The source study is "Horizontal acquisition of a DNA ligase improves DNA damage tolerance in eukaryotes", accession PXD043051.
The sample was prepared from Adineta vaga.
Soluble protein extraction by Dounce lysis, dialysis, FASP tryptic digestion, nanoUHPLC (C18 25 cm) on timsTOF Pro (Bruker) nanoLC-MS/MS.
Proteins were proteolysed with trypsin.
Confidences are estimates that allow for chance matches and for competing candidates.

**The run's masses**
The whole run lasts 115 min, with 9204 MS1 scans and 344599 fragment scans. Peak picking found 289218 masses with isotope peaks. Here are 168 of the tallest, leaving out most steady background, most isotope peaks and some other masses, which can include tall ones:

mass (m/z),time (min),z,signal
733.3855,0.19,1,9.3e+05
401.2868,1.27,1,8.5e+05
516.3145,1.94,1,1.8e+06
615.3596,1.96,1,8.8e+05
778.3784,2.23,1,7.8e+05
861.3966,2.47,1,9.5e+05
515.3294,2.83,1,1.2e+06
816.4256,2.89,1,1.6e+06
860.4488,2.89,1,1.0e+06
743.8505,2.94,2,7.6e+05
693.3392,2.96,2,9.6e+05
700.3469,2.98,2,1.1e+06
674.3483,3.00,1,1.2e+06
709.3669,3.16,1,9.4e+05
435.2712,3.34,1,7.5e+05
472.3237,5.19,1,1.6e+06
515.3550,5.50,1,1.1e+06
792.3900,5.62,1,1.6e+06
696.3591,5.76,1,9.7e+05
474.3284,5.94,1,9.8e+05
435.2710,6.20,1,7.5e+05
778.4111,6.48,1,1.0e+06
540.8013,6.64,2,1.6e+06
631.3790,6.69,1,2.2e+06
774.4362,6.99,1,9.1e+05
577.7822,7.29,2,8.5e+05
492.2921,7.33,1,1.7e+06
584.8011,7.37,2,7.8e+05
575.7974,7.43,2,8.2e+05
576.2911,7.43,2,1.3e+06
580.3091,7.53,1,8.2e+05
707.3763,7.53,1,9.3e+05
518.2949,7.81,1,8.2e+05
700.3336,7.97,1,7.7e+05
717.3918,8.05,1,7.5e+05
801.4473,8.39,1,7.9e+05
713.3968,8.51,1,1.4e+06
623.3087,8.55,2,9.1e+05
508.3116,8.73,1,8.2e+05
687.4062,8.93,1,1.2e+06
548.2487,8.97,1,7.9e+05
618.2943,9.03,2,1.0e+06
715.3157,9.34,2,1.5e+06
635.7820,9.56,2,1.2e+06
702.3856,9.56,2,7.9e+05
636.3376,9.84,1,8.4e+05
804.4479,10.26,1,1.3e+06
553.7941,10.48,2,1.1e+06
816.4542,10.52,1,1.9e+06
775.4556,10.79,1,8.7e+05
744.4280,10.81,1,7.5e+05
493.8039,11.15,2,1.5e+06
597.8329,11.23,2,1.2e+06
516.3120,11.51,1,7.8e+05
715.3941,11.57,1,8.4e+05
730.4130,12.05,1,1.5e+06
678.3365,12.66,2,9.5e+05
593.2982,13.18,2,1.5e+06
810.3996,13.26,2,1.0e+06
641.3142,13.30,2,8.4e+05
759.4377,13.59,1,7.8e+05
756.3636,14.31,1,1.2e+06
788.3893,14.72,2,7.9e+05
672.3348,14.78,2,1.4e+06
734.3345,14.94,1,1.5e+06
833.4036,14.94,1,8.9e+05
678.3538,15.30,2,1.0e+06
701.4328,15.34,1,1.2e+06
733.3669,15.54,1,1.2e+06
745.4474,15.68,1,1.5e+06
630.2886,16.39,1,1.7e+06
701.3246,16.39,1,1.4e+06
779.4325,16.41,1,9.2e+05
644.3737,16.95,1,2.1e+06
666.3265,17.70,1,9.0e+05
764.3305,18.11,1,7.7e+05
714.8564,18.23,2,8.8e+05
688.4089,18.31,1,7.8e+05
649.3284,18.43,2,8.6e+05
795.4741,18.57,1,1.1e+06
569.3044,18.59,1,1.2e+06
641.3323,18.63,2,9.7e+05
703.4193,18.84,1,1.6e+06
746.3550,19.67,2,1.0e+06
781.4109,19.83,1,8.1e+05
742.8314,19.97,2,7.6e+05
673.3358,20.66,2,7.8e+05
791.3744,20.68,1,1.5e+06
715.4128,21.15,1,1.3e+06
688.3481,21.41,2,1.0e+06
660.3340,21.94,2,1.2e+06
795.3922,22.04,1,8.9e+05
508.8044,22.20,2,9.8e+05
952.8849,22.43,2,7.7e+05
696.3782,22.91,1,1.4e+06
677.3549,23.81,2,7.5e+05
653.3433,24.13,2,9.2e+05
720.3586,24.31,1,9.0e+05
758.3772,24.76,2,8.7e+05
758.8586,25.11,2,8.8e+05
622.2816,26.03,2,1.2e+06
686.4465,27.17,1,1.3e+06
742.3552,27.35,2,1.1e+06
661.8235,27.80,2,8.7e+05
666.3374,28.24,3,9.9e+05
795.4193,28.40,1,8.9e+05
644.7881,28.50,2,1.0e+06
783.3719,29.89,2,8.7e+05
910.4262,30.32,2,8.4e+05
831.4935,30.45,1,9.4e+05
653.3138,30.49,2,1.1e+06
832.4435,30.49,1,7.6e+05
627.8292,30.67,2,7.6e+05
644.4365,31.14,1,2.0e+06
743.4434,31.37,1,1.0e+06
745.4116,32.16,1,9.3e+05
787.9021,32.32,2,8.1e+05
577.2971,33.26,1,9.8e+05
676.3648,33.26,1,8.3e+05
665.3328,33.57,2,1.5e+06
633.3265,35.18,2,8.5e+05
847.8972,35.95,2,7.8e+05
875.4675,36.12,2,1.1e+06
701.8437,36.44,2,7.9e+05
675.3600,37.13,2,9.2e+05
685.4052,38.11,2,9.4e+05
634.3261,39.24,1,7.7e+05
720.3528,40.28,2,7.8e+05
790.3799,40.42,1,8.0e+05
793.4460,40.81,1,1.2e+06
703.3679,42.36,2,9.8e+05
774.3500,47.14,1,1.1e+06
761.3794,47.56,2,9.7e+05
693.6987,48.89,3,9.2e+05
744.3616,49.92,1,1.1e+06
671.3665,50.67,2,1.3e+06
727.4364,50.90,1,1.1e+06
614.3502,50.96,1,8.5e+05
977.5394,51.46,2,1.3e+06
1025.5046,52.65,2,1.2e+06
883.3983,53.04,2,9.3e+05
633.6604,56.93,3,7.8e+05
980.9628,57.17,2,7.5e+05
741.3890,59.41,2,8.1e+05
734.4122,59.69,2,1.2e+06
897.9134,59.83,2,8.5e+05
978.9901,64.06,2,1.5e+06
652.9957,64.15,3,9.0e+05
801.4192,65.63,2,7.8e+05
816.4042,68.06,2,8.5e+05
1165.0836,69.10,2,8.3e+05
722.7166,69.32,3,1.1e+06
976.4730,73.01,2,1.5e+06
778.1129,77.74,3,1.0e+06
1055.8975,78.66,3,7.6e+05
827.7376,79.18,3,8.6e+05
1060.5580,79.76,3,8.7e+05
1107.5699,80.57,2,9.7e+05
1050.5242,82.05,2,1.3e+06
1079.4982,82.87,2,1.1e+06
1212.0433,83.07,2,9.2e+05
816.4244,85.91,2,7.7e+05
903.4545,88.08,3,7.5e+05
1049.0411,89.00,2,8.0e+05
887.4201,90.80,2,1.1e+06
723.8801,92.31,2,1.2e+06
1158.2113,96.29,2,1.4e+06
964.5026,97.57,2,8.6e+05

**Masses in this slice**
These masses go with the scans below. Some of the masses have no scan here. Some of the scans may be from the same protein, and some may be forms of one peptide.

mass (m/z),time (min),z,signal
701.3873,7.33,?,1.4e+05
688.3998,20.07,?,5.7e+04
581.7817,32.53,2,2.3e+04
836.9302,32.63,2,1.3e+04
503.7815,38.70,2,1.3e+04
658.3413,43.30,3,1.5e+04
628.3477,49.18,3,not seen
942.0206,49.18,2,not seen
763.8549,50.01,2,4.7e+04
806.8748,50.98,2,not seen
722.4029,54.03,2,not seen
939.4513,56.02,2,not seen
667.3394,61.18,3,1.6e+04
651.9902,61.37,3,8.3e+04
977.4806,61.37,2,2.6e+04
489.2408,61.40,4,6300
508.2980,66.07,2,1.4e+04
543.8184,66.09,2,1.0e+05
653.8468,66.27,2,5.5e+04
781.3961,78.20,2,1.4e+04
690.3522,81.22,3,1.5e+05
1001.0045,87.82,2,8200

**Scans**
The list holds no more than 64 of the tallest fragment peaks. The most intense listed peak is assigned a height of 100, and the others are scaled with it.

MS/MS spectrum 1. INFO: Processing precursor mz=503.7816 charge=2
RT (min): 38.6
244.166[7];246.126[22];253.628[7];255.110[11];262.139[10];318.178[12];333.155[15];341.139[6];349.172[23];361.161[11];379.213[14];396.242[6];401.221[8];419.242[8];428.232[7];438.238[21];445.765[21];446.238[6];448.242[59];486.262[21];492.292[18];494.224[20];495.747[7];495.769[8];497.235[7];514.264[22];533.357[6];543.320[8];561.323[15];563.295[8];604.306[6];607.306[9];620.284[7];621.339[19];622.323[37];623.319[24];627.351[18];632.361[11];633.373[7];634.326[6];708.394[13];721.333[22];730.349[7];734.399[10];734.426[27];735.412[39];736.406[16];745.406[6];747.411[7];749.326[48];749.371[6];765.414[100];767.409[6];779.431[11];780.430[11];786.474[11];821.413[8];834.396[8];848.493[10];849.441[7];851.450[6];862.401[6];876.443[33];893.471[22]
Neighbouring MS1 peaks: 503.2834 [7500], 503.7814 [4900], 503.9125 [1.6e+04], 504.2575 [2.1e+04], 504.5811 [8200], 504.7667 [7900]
What each peak is:
y2+ +DK	262.139
y3+ +S	349.172
y4+ +V	448.242
y5+ +I	561.323
y6+ +F	708.394
y7+ +G	765.414
y8+ +Q	893.471
b4+	446.238
y5-H2O+	543.320
y7-H2O+	747.411
y8-NH3+	876.443
y8-H2O++	438.238
b4-H2O+	428.232
int GFI	318.178
int QGF	333.155
Proposed peptide: LQGFIVSDK (confidence 99%)
From: 15-oxoprostaglandin 13-reductase (EDS130_LOCUS12072, A0A814CU47, Adineta ricciae)

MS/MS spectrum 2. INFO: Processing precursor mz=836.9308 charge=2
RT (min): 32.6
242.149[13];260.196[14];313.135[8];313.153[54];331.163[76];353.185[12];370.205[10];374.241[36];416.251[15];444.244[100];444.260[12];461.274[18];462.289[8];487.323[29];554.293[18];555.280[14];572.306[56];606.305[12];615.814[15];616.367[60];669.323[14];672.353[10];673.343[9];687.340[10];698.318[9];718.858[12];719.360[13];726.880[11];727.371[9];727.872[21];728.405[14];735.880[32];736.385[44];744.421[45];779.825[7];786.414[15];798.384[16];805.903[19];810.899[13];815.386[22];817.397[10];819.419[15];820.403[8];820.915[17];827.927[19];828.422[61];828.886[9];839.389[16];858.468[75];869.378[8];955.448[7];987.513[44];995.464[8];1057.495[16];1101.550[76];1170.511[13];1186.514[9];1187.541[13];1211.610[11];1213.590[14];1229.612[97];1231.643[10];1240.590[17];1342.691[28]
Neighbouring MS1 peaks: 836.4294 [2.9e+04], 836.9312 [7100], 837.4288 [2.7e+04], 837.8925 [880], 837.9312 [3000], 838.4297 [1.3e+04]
What each peak is:
y2+ +IK	260.196
y3+ +N	374.241
y4+ +L	487.323
y5+ +E	616.367
y6+ +Q	744.421
y7+ +N	858.468
y8+ +E	987.513
y9+ +N	1101.550
y10+ +Q	1229.612
y11+ +I	1342.691
y12++ +Q	735.880
y13++ +T	786.414
b3+ +TTQ	331.163
b4+ +I	444.244
b5+ +Q	572.306
b7+ +NE	815.386
b9+ +NQ	1057.495
b10+ +E	1186.514
y10-H2O+	1211.610
y10-H2O++	606.305
y12-H2O++	726.880
y12-NH3++	727.371
b3-H2O+	313.153
b5-H2O+	554.293
b5-NH3+	555.280
b6-NH3+	669.323
a4+	416.251
p-H2O++	827.927
p-NH3++	828.422
int QI	242.149
y12++ iso1	736.385
Proposed peptide: TTQIQNENQELNIK (confidence 99%)
From: a variant or close relative of Conserved oligomeric Golgi complex subunit 6 (EDS130_LOCUS4573, A0A814UZJ6, Adineta ricciae)

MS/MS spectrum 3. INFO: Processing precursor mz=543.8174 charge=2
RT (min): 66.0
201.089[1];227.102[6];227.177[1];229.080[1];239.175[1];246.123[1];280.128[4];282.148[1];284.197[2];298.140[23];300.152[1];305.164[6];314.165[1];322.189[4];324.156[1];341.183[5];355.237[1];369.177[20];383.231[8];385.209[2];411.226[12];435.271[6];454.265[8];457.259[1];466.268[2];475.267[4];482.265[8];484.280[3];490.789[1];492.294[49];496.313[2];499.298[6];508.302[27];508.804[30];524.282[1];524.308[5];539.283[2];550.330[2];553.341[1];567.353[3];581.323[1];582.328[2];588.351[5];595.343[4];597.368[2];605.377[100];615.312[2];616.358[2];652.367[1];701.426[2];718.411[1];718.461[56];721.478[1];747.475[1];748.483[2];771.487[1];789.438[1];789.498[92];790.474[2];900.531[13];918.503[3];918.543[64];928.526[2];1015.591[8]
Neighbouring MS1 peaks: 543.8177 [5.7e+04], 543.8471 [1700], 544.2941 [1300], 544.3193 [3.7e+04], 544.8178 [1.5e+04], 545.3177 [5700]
What each peak is:
y2+ +FR	322.189
y3+ +I	435.271
y4+ +G	492.294
y5+ +I	605.377
y6+ +I	718.461
y7+ +A	789.498
y8+ +E	918.543
y9+ +P	1015.591
y9++	508.302
b3+ +APE	298.140
b4+ +A	369.177
b5+ +I	482.265
b6+ +I	595.343
b7+ +G	652.367
y2-NH3+	305.164
y4-NH3+	475.267
y5-NH3+	588.351
y6-NH3+	701.426
y8-H2O+	900.531
y9-H2O++	499.298
b3-H2O+	280.128
a4+	341.183
a5+	454.265
a6+	567.353
int PE	227.102
int II	227.177
int IIG	284.197
int AIIG	355.237
int PEAI	411.226
int PEAII	524.308
y9++ iso1	508.804
Proposed peptide: APEAIIGIFR (confidence 99%)
From: 15-oxoprostaglandin 13-reductase (EDS130_LOCUS12072, A0A814CU47, Adineta ricciae)

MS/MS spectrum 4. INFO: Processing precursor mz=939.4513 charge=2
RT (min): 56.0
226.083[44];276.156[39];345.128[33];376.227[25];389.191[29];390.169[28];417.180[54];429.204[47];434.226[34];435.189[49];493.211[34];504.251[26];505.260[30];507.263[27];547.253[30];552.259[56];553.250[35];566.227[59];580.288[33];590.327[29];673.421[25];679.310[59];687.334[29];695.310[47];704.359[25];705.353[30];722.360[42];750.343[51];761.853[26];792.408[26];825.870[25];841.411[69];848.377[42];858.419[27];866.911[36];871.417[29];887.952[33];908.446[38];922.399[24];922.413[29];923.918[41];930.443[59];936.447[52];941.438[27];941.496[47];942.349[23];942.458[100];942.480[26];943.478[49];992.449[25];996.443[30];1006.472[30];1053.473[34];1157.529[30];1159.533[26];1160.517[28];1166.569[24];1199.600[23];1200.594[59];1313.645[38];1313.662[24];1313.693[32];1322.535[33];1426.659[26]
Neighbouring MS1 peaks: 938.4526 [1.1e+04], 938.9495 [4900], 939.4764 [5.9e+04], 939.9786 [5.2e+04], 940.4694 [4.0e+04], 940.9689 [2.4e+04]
What each peak is:
y2+ +EK	276.156
y4+ +AS	434.226
y5+ +A	505.260
y7+ +QA	704.359
y8+ +H	841.411
y9+ +T	942.458
y11+ +AW	1199.600
y13++ +ML	722.360
b4+	435.189
b5+ +M	566.227
b6+ +L	679.310
b7+ +A	750.343
b8+ +W	936.447
y7-NH3+	687.334
b4-H2O+	417.180
b13-H2O+	1426.659
p-H2O++	930.443
int WTHQ	553.250
Proposed peptide: YVGDMLAWTHQAAASEK (confidence 99%)
From: Conserved oligomeric Golgi complex subunit 6 (EDS130_LOCUS4573, A0A814UZJ6, Adineta ricciae)

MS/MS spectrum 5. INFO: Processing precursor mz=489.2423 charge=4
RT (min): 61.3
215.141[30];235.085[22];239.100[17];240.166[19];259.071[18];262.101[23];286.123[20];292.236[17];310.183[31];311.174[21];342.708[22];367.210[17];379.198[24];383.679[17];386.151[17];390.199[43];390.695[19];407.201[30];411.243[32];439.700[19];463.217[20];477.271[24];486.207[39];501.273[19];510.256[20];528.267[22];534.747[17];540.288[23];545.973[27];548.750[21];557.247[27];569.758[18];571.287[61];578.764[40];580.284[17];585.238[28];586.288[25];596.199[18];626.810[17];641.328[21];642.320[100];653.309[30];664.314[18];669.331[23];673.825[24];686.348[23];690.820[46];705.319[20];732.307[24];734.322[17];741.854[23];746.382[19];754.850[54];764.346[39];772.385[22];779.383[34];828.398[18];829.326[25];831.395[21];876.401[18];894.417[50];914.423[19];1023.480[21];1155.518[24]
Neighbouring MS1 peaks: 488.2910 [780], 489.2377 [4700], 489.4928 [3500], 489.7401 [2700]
What each peak is:
y4+	571.287
y5+ +A	642.320
y6+ +H	779.383
y6++	390.199
y7+ +D	894.417
y9+ +NF	1155.518
b5+	686.348
y7-H2O+	876.401
y8-H2O+	1023.480
y9-NH3++	569.758
y11-NH3++	690.820
y12-H2O++	754.850
b3-NH3+	411.243
b4-NH3+	540.288
b5-NH3+	669.331
Proposed peptide: WLKEELNFDHAFNYK (confidence 90%)
From: 15-oxoprostaglandin 13-reductase (EDS130_LOCUS12072, A0A814CU47, Adineta ricciae)

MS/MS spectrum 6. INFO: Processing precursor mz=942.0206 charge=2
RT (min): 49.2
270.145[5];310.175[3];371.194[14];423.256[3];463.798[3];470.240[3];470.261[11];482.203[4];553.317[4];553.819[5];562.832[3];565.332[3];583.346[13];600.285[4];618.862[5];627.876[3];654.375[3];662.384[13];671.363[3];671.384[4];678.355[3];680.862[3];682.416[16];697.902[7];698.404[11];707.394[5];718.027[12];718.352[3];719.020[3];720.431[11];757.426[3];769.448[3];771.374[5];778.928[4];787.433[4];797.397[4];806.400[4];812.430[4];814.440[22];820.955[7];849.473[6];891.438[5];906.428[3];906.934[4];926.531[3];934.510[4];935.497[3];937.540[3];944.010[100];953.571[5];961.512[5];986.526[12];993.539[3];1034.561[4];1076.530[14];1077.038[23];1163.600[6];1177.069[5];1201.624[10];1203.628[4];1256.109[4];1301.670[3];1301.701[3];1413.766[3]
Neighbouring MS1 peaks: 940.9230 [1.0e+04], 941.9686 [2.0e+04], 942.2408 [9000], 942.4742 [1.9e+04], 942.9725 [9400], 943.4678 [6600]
What each peak is:
y2+ +YK	310.175
y3+ +L	423.256
y6+ +PVT	720.431
y7+ +E	849.473
y8+ +H	986.526
y10+ +SQ	1201.624
y12+ +LV	1413.766
y12++	707.394
y14++ +QV	820.955
b3+ +LEQ	371.194
b4+ +V	470.261
b5+ +L	583.346
b6+ +V	682.416
b7+ +S	769.448
b9+ +QH	1034.561
b10+ +E	1163.600
b14++	787.433
y14-NH3++	812.430
b5-H2O+	565.332
b12-H2O++	671.363
b14-NH3++	778.928
int SQHE	482.203
Proposed peptide: LEQVLVSQHEPVTLYK (confidence 99%)
From: Conserved oligomeric Golgi complex subunit 6 (EDS130_LOCUS4573, A0A814UZJ6, Adineta ricciae)

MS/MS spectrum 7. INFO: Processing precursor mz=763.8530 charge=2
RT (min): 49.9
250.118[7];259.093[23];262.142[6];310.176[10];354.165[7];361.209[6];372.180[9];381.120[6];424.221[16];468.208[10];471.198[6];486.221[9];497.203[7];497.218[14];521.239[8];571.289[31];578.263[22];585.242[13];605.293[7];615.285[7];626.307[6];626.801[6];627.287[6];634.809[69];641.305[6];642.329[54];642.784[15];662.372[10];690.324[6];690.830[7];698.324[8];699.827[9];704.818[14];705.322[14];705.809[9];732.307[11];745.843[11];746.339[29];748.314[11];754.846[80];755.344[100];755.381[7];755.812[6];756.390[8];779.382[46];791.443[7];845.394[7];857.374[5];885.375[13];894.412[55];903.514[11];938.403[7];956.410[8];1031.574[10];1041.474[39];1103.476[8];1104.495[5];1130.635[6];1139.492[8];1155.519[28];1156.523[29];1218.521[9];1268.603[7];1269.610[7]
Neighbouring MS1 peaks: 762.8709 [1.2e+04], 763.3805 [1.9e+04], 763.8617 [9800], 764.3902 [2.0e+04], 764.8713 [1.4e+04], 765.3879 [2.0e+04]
Relative to scan 5, the neutral mass is about 427.25 Da lighter. Recurring here: that scan's y4+, y5+, y6+, y7+ and y9+. Shifted by that mass: scan 5's b5+ to 259.093 (b2+ here).
What each peak is:
y2+ +YK	310.176
y3+ +N	424.221
y4+ +F	571.289
y5+ +A	642.329
y6+ +H	779.382
y7+ +D	894.412
y8+ +F	1041.474
y8++	521.239
y9+ +N	1155.519
y9++	578.263
y10+ +L	1268.603
y10++	634.809
b2+ +EE	259.093
b3+ +L	372.180
b4+ +N	486.221
b6+ +FD	748.314
b7+ +H	885.375
b8+ +A	956.410
b9+ +F	1103.476
y11-H2O++	690.324
b3-H2O+	354.165
b4-H2O+	468.208
b5-H2O+	615.285
b8-H2O+	938.403
a7+	857.374
p-H2O++	754.846
p-NH3++	755.344
int FDHA	471.198
y11-H2O++ iso1	690.830
y9+ iso1	1156.523
y10+ iso1	1269.610
Proposed peptide: EELNFDHAFNYK (confidence 99%)
From: 15-oxoprostaglandin 13-reductase (EDS130_LOCUS12072, A0A814CU47, Adineta ricciae)

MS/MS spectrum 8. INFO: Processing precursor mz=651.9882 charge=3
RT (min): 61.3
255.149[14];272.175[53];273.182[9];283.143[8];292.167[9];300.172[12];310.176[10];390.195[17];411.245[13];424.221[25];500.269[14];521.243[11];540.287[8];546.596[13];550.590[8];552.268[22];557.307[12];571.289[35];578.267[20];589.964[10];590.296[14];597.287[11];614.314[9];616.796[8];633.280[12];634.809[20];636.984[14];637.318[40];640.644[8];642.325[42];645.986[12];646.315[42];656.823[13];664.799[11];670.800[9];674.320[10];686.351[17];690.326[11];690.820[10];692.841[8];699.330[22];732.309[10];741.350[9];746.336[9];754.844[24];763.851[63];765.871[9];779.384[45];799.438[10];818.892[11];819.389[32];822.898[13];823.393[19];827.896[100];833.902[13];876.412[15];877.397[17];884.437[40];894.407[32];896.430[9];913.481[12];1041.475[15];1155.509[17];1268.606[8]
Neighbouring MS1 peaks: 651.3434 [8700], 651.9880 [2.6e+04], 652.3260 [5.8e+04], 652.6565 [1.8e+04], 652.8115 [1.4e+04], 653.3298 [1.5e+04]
The same neutral mass as scan 5, at another charge and at about the same time. The peaks in common include that scan's b5+, y4+, y5+, y6+, y6++, y7+ and y9+.
What each peak is:
y2+ +YK	310.176
y3+ +N	424.221
y4+ +F	571.289
y5+ +A	642.325
y6+ +H	779.384
y6++	390.195
y7+ +D	894.407
y8+ +F	1041.475
y8++	521.243
y9+ +N	1155.509
y9++	578.267
y10+ +L	1268.606
y10++	634.809
y11++ +E	699.330
y12++ +E	763.851
y13++ +K	827.896
y13+++	552.268
y14++ +L	884.437
y14+++	589.964
b2+ +WL	300.172
b4+ +KE	557.307
b5+ +E	686.351
b6+ +L	799.438
b7+ +N	913.481
b10++ +FDH	656.823
b12++ +AF	765.871
b13++ +N	822.898
y2-H2O+	292.167
y7-H2O+	876.412
y7-NH3+	877.397
y11-H2O++	690.326
y11-NH3++	690.820
y12-H2O++	754.844
y13-H2O++	818.892
y13-NH3++	819.389
b3-NH3+	411.245
b4-NH3+	540.287
a2+	272.175
p-H2O+++	645.986
p-NH3+++	646.315
int LKEE	500.269
y14+++ iso1	590.296
b13++ iso1	823.393
Proposed peptide: WLKEELNFDHAFNYK (confidence 99%)
From: 15-oxoprostaglandin 13-reductase (EDS130_LOCUS12072, A0A814CU47, Adineta ricciae)

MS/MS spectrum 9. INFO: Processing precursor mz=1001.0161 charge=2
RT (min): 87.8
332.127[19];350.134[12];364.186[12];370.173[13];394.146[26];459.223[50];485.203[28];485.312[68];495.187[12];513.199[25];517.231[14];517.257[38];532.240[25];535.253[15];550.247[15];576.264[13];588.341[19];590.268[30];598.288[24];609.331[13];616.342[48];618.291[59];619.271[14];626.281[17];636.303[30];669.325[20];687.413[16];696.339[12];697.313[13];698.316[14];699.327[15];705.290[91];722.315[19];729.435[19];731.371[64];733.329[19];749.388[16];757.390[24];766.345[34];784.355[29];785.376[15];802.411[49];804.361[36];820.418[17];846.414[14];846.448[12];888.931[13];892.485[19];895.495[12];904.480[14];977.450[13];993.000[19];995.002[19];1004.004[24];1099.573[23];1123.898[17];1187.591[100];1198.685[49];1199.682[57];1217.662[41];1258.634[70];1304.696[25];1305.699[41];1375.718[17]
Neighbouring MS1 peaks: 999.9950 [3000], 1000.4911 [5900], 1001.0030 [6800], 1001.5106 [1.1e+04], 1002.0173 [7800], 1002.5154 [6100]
What each peak is:
y4+	485.312
y5+ +M	616.342
y6+ +I	729.435
y7+ +Y	892.485
y10+ +PDL	1217.662
y10++	609.331
y11+ +S	1304.696
y12+ +A	1375.718
b3+ +FDS	350.134
b4+ +Y	513.199
b5+ +L	626.281
b6+ +A	697.313
b7+ +S	784.355
b3-H2O+	332.127
b4-H2O+	495.187
b7-H2O+	766.345
a4+	485.203
a5+	598.288
a6+	669.325
int SYL	364.186
Proposed peptide: FDSYLASPDLYIMPQLK (confidence 90%)
From: Conserved oligomeric Golgi complex subunit 6 (EDS130_LOCUS4573, A0A814UZJ6, Adineta ricciae)

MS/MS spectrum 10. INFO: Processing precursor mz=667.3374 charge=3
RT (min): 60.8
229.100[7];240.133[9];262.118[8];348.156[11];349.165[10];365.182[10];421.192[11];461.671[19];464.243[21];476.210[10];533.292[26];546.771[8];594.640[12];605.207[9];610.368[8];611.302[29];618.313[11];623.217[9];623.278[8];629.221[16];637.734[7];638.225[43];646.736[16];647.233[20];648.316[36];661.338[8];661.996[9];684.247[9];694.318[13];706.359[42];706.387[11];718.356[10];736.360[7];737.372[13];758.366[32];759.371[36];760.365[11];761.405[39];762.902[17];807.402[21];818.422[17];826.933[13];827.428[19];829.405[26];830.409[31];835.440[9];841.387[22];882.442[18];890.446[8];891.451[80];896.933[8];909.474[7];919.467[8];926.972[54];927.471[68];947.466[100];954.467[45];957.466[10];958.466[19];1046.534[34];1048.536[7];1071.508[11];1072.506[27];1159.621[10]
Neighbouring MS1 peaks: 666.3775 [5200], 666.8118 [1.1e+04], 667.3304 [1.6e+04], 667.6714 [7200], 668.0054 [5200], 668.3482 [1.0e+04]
What each peak is: nothing assigned
Proposed peptide: none found

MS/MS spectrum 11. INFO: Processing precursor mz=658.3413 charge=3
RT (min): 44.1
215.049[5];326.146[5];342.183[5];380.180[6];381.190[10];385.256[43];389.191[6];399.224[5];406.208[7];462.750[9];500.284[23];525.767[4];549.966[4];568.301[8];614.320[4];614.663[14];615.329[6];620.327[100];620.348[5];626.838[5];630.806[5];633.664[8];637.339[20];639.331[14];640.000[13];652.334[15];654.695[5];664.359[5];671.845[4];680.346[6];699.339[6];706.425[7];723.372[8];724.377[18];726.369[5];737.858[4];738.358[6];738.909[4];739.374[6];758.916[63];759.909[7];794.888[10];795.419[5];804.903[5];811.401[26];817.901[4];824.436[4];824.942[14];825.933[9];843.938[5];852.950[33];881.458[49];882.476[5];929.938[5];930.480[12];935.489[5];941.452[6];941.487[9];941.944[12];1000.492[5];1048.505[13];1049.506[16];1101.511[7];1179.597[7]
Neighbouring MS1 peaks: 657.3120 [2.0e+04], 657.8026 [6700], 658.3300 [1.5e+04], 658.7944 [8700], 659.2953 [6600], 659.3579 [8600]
What each peak is:
y3+ +PLR	385.256
y4+ +D	500.284
y5+ +H	637.339
y6+ +S	724.377
y7+ +S	811.401
y7++	406.208
y8++ +L	462.750
y13++	758.916
y14++ +M	824.436
y15++ +G	852.950
y16++ +G	881.458
y17+++ +P	620.327
y18+++ +G	639.331
b5+	326.146
b11+	1049.506
b16++	794.888
y15-H2O++	843.938
p-H2O+++	652.334
int PRPIEL	706.425
Proposed peptide: GGPGGMPRPIELSSHDPLR (confidence 99%)
From: Conserved oligomeric Golgi complex subunit 6 (EDS130_LOCUS4573, A0A814UZJ6, Adineta ricciae)

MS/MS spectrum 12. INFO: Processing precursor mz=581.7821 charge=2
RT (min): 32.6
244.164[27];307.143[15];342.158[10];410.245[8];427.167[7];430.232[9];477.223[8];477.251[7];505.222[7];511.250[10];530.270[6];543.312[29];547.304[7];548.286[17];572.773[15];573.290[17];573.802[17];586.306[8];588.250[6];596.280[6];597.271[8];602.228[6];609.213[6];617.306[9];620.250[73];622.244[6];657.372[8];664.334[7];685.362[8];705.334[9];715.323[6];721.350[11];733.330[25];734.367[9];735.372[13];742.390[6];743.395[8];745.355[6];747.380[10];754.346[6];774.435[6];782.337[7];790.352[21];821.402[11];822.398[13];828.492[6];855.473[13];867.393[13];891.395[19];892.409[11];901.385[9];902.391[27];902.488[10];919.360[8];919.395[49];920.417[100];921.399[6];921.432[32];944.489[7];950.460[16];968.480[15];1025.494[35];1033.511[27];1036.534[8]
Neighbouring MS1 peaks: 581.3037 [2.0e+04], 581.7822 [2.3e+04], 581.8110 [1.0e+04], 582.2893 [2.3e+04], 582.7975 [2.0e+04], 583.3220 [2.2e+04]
What each peak is:
y2+ +PK	244.164
y4+ +GE	430.232
y5+ +I	543.312
y7+ +YD	821.402
y8+ +F	968.480
y9+ +G	1025.494
b3+ +HGF	342.158
b4+ +Y	505.222
b5+ +D	620.250
b6+ +I	733.330
b7+ +G	790.352
b8+ +E	919.395
y8-H2O+	950.460
b5-H2O+	602.228
b6-H2O+	715.323
b8-H2O+	901.385
a4+	477.223
a6+	705.334
a8+	891.395
p-H2O++	572.773
Proposed peptide: HGFYDIGEPK (confidence 99%)
From: 15-oxoprostaglandin 13-reductase (EDS130_LOCUS12072, A0A814CU47, Adineta ricciae)

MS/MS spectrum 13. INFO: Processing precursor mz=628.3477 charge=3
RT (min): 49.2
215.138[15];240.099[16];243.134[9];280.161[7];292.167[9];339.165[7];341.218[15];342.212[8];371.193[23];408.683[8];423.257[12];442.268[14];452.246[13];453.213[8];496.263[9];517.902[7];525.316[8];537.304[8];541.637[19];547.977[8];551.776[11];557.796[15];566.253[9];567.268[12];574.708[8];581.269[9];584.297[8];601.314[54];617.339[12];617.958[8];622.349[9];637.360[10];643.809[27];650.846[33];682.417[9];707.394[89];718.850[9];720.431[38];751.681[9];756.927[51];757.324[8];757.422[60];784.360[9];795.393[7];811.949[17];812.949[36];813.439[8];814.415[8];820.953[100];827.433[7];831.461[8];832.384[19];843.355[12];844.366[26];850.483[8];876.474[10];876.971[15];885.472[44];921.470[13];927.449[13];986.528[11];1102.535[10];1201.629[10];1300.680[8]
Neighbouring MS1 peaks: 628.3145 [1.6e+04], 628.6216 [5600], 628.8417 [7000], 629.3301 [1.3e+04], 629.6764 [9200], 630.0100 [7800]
Same neutral mass as scan 6, in a different charge state and at about the same time. The peaks in common include that scan's b3+, b6+, y3+, y6+, y8+, y10+, y12++ and y14++.
What each peak is:
y3+ +LYK	423.257
y6+ +PVT	720.431
y8+ +HE	986.528
y9++ +Q	557.796
y10+ +S	1201.629
y10++	601.314
y11+ +V	1300.680
y11++	650.846
y12++ +L	707.394
y13++ +V	756.927
y14++ +Q	820.953
y15++ +E	885.472
b2+ +LE	243.134
b3+ +Q	371.193
b6+ +VLV	682.417
y2-H2O+	292.167
y7-H2O+	831.461
y14-H2O++	811.949
y15-H2O++	876.474
y15-NH3++	876.971
b4-H2O+	452.246
a2+	215.138
p-H2O+++	622.349
int QVL	341.218
y13++ iso1	757.422
Proposed peptide: LEQVLVSQHEPVTLYK (confidence 99%)
From: Conserved oligomeric Golgi complex subunit 6 (EDS130_LOCUS4573, A0A814UZJ6, Adineta ricciae)

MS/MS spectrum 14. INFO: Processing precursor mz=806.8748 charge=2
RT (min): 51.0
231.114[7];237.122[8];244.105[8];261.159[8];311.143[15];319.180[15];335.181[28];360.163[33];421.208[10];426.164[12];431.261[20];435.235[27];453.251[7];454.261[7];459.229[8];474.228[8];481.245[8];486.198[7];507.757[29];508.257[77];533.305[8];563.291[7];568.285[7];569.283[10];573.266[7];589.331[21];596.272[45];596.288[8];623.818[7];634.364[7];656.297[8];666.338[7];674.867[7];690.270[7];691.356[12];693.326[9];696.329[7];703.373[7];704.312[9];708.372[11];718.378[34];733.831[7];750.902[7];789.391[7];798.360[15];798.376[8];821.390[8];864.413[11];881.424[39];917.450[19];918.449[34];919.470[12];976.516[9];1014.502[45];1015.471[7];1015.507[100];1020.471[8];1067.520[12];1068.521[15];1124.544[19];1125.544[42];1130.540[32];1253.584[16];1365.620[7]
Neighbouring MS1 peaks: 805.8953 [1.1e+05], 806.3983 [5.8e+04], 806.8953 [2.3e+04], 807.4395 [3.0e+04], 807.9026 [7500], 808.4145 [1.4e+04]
What each peak is:
y4+	431.261
y6+ +GT	589.331
y7+ +E	718.378
y8+ +Y	881.424
y9+ +W	1067.520
y10+ +G	1124.544
y11+ +E	1253.584
b2+ +MV	231.114
b3+ +E	360.163
y8-NH3+	864.413
y12-NH3+	1365.620
p-NH3++	798.360
y9+ iso1	1068.521
Proposed peptide: MVEEGWYEGTLNGK (confidence 99%)
From: SH3 domain-containing protein (OKA104_LOCUS14061, A0A818WE85, Adineta steineri)
Another precursor seems to contribute: LGYFDPPEQQPYR/2 at m/z 805.39, with y3+ 435.235, b4+ 481.245, y4+ 563.291, b5+ 596.272, y5+ 691.356, b6+ 693.326, y7+ 917.450, y8+ 1014.502

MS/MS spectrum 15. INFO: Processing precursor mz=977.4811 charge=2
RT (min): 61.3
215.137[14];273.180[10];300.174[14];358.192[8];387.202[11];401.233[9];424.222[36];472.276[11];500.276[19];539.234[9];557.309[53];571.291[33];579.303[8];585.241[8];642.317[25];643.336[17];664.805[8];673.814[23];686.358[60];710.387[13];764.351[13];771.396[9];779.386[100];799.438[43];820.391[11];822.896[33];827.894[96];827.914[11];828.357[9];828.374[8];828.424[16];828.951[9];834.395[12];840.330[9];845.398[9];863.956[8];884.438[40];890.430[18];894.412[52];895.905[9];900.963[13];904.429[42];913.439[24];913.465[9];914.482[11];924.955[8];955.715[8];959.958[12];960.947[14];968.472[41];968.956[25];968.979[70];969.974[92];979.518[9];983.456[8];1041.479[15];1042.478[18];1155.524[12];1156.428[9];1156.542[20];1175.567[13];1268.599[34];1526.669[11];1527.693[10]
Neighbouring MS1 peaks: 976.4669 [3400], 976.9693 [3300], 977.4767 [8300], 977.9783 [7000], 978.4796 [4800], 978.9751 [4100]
The same neutral mass as scan 8, at another charge and at about the same time. The peaks in common include scan 8's y5+, y6+, y7+, y8+, y9+, y10+, y13++ and y14++.
What each peak is:
y3+ +NYK	424.222
y4+ +F	571.291
y5+ +A	642.317
y6+ +H	779.386
y7+ +D	894.412
y8+ +F	1041.479
y9+ +N	1155.524
y10+ +L	1268.599
y12+ +EE	1526.669
y13++ +K	827.894
y14++ +L	884.438
b2+ +WL	300.174
b4+ +KE	557.309
b5+ +E	686.358
b6+ +L	799.438
b7+ +N	913.465
b9+ +FD	1175.567
b13++	822.896
b14++ +Y	904.429
b14-NH3++	895.905
p-H2O++	968.472
p-NH3++	968.956
p-H2O++ iso1	968.979
y8+ iso1	1042.478
Proposed peptide: WLKEELNFDHAFNYK (confidence 99%)
From: 15-oxoprostaglandin 13-reductase (EDS130_LOCUS12072, A0A814CU47, Adineta ricciae)

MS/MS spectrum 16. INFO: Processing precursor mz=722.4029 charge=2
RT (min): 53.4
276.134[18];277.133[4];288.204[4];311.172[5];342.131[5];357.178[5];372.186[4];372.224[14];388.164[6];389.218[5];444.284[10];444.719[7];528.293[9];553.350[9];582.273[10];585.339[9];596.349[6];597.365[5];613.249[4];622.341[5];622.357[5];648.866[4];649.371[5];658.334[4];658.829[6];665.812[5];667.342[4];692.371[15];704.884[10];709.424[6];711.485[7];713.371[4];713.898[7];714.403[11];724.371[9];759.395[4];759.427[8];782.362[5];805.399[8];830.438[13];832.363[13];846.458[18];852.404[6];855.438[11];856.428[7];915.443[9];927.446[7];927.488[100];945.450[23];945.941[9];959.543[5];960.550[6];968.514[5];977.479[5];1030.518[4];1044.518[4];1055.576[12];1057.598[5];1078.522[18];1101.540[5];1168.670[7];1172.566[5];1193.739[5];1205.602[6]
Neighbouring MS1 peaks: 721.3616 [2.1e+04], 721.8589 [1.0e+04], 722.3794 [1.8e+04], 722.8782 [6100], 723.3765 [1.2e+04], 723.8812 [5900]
What each peak is:
y2+ +LR	288.204
y7+	830.438
y8+ +P	927.488
y9+ +K	1055.576
y9++	528.293
y10+ +L	1168.670
y11++ +Q	648.866
b2+ +FQ	276.134
b3+ +L	389.218
b3-NH3+	372.186
b5-H2O+	596.349
int PDE	342.131
int ELN	357.178
y11++ iso1	649.371
Proposed peptide: FQLKPDELNALR (confidence 99%)
From: Conserved oligomeric Golgi complex subunit 6 (EDS130_LOCUS4573, A0A814UZJ6, Adineta ricciae)

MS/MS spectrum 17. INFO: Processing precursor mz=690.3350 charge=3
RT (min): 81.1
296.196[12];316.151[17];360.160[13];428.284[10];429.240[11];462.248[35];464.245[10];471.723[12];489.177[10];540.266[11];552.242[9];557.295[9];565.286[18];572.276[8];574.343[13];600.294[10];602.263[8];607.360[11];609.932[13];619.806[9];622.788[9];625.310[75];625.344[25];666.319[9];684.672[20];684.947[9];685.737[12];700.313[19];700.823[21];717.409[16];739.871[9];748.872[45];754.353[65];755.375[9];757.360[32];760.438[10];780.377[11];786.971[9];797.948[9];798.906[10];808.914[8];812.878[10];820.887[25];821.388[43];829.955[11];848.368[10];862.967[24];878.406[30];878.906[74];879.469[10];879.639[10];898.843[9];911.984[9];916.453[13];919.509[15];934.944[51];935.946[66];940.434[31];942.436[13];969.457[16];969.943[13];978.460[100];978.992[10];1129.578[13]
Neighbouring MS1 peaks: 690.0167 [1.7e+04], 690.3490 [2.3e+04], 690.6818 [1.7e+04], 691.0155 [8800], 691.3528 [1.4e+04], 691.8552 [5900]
What each peak is:
y3+ +WTR	462.248
y4+ +Y	625.310
y5+ +E	754.353
y6+ +W	940.434
y10++	700.313
y12++ +QL	820.887
y13++ +D	878.406
y14++ +I	934.944
y15++ +S	978.460
b4+	429.240
b5+ +Q	557.295
b10+	1129.578
b10++	565.286
y15-H2O++	969.457
y15-NH3++	969.943
b3-H2O+	296.196
b5-NH3+	540.266
p-NH3+++	684.672
int SID	316.151
y12++ iso1	821.388
Proposed peptide: ISIDQLDKDTWEYWTR (confidence 99%)
From: Large ribosomal subunit protein mL54 (BJG266_LOCUS967, A0A813MWR9, Adineta steineri)

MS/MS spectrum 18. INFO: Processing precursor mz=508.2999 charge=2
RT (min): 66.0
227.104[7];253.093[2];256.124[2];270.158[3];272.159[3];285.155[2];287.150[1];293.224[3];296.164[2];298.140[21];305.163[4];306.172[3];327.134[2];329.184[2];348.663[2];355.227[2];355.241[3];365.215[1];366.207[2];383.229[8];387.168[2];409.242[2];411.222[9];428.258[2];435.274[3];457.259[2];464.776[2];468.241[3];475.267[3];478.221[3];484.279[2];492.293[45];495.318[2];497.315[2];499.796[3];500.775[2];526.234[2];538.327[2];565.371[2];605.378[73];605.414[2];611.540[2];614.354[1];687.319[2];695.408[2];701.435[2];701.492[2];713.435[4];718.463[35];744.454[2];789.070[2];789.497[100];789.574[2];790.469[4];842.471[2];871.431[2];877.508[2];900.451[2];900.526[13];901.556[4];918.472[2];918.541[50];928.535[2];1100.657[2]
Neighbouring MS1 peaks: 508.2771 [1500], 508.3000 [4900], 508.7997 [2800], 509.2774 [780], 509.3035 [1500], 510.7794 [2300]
Relative to scan 3, the neutral mass is about 71.04 Da lighter. The two peak together, so the shorter may have broken off the longer in the ion source. The peaks in common include that scan's y3+, y4+, y5+, y6+, y7+ and y8+. Moved by the same mass: scan 3's b3+ to 227.104 (b2+ here), b4+ to 298.140 (b3+ here), b5+ to 411.222 (b4+ here).
What each peak is:
y3+ +IFR	435.274
y4+ +G	492.293
y5+ +I	605.378
y6+ +I	718.463
y7+ +A	789.497
y8+ +E	918.541
b2+ +PE	227.104
b3+ +A	298.140
b4+ +I	411.222
y2-NH3+	305.163
y4-NH3+	475.267
y6-NH3+	701.435
y8-H2O+	900.526
a4+	383.229
Proposed peptide: PEAIIGIFR (confidence 99%)
From: 15-oxoprostaglandin 13-reductase (EDS130_LOCUS12072, A0A814CU47, Adineta ricciae)

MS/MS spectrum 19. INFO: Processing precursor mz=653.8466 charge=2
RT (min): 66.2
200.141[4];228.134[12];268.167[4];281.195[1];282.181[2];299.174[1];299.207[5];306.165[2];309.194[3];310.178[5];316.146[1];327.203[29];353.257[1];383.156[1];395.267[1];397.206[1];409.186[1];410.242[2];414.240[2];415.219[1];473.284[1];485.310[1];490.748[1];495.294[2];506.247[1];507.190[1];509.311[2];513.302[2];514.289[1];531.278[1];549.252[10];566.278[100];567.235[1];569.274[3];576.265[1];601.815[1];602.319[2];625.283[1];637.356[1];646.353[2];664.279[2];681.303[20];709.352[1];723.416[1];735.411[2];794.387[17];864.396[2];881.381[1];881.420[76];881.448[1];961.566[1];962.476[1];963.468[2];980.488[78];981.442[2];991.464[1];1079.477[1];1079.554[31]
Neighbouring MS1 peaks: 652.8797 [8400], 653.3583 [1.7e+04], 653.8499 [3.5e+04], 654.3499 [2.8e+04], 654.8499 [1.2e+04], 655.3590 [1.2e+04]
What each peak is:
y4+	566.278
y5+ +D	681.303
y6+ +I	794.387
y7+ +S	881.420
y8+ +V	980.488
y8++	490.748
y9+ +V	1079.554
b2+ +NL	228.134
b3+ +V	327.203
b5+ +VS	513.302
y4-NH3+	549.252
y5-NH3+	664.279
y7-NH3+	864.396
y8-H2O+	962.476
y8-NH3+	963.468
y9-H2O++	531.278
b3-H2O+	309.194
b3-NH3+	310.178
b5-H2O+	495.294
a2+	200.141
a3+	299.207
a5+	485.310
int VSID	415.219
int DPYM	507.190
Proposed peptide: NLVVSIDPYMR (confidence 99%)
From: 15-oxoprostaglandin 13-reductase (EDS130_LOCUS12072, A0A814CU47, Adineta ricciae)

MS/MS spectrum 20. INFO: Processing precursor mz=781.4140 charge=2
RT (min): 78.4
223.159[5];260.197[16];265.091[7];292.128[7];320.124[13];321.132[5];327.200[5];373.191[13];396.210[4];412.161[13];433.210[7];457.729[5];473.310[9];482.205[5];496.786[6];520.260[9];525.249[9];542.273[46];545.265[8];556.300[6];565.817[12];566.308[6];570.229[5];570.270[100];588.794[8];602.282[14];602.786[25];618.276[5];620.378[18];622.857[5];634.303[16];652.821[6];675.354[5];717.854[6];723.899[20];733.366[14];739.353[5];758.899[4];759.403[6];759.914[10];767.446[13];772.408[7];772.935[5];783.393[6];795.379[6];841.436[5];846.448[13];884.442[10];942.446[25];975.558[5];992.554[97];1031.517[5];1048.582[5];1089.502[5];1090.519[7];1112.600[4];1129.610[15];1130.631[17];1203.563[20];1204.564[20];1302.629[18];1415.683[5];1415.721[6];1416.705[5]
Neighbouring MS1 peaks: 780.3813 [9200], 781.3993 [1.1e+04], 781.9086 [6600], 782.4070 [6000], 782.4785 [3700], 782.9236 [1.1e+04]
What each peak is:
y2+ +LK	260.197
y4+ +NV	473.310
y5+ +F	620.378
y6+ +F	767.446
y8+ +PQ	992.554
y8++	496.786
y9+ +H	1129.610
y12++ +GFL	723.899
b3+ +DGF	320.124
b4+ +L	433.210
b5+ +H	570.270
b7+ +PQ	795.379
b8+ +F	942.446
b9+ +F	1089.502
b9++	545.265
b10+ +N	1203.563
b10++	602.282
b11+ +V	1302.629
b12+ +L	1415.721
y9-NH3+	1112.600
a3+	292.128
a5+	542.273
p-H2O++	772.408
int PQF	373.191
int PQFFN	634.303
int PQFFNV	733.366
b10+ iso1	1204.564
Proposed peptide: DGFLHPQFFNVLK (confidence 99%)
From: Conserved oligomeric Golgi complex subunit 6 (EDS130_LOCUS4573, A0A814UZJ6, Adineta ricciae)

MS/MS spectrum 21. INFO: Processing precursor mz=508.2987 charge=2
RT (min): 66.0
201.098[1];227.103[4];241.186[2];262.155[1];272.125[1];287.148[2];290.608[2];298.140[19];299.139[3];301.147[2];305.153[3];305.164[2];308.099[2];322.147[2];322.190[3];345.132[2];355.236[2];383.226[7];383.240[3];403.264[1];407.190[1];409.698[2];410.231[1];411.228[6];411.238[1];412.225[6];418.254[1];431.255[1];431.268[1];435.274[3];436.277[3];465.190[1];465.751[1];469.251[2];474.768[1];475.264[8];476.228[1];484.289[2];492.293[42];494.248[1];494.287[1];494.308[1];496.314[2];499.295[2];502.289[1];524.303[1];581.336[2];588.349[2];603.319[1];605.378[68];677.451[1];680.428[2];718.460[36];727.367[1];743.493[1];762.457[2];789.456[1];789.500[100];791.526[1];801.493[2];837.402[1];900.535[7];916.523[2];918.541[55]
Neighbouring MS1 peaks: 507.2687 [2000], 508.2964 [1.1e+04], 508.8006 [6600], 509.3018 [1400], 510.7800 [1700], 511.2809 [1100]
Same precursor as scan 18 and at about the same time. The peaks in common include scan 18's b3+, b4+, y3+, y4+, y5+, y6+, y7+ and y8+.
What each peak is:
y2+ +FR	322.190
y3+ +I	435.274
y4+ +G	492.293
y5+ +I	605.378
y6+ +I	718.460
y7+ +A	789.500
y8+ +E	918.541
b2+ +PE	227.103
b3+ +A	298.140
b4+ +I	411.228
b5+ +I	524.303
b6+ +G	581.336
y2-NH3+	305.164
y4-NH3+	475.264
y5-NH3+	588.349
y8-H2O+	900.535
a5+	496.314
p-H2O++	499.295
int AIIG	355.236
int IGIF	431.268
Proposed peptide: PEAIIGIFR (confidence 99%)
From: 15-oxoprostaglandin 13-reductase (EDS130_LOCUS12072, A0A814CU47, Adineta ricciae)

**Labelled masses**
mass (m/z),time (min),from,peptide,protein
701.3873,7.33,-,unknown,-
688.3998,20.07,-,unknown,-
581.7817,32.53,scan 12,HGFYDIGEPK,15-oxoprostaglandin 13-reductase (A0A814CU47)
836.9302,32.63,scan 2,TTQIQNENQELNIK,a variant or close relative of Conserved oligomeric Golgi complex subunit 6 (A0A814UZJ6)
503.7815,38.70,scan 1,LQGFIVSDK,15-oxoprostaglandin 13-reductase (A0A814CU47)
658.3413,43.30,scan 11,GGPGGMPRPIELSSHDPLR,Conserved oligomeric Golgi complex subunit 6 (A0A814UZJ6)
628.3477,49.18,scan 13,LEQVLVSQHEPVTLYK,Conserved oligomeric Golgi complex subunit 6 (A0A814UZJ6)
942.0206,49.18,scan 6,LEQVLVSQHEPVTLYK,Conserved oligomeric Golgi complex subunit 6 (A0A814UZJ6)
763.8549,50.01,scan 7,EELNFDHAFNYK,15-oxoprostaglandin 13-reductase (A0A814CU47)
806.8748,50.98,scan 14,MVEEGWYEGTLNGK,SH3 domain-containing protein (A0A818WE85)
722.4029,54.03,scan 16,FQLKPDELNALR,Conserved oligomeric Golgi complex subunit 6 (A0A814UZJ6)
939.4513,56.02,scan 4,YVGDMLAWTHQAAASEK,Conserved oligomeric Golgi complex subunit 6 (A0A814UZJ6)
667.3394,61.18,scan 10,unknown,-
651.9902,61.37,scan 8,WLKEELNFDHAFNYK,15-oxoprostaglandin 13-reductase (A0A814CU47)
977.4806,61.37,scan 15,WLKEELNFDHAFNYK,15-oxoprostaglandin 13-reductase (A0A814CU47)
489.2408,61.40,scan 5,WLKEELNFDHAFNYK,15-oxoprostaglandin 13-reductase (A0A814CU47)
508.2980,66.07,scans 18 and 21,PEAIIGIFR,15-oxoprostaglandin 13-reductase (A0A814CU47)
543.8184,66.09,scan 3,APEAIIGIFR,15-oxoprostaglandin 13-reductase (A0A814CU47)
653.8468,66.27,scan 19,NLVVSIDPYMR,15-oxoprostaglandin 13-reductase (A0A814CU47)
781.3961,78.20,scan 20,DGFLHPQFFNVLK,Conserved oligomeric Golgi complex subunit 6 (A0A814UZJ6)
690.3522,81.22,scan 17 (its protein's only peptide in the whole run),ISIDQLDKDTWEYWTR,Large ribosomal subunit protein mL54 (A0A813MWR9) (rests on one peptide)
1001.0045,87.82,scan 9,FDSYLASPDLYIMPQLK,Conserved oligomeric Golgi complex subunit 6 (A0A814UZJ6)

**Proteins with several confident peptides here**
- Scans 1, 3, 5, 7, 8, 12, 15, 18, 19 and 21: 7 peptides of 15-oxoprostaglandin 13-reductase (EDS130_LOCUS12072, A0A814CU47, Adineta ricciae). These scans cover residues 48-58, 151-160, 201-215, 284-292 and 328-337 of its 352 residues.
- Scans 2, 4, 6, 9, 11, 13, 16 and 20: 7 peptides of Conserved oligomeric Golgi complex subunit 6 (EDS130_LOCUS4573, A0A814UZJ6, Adineta ricciae) or of its close relatives.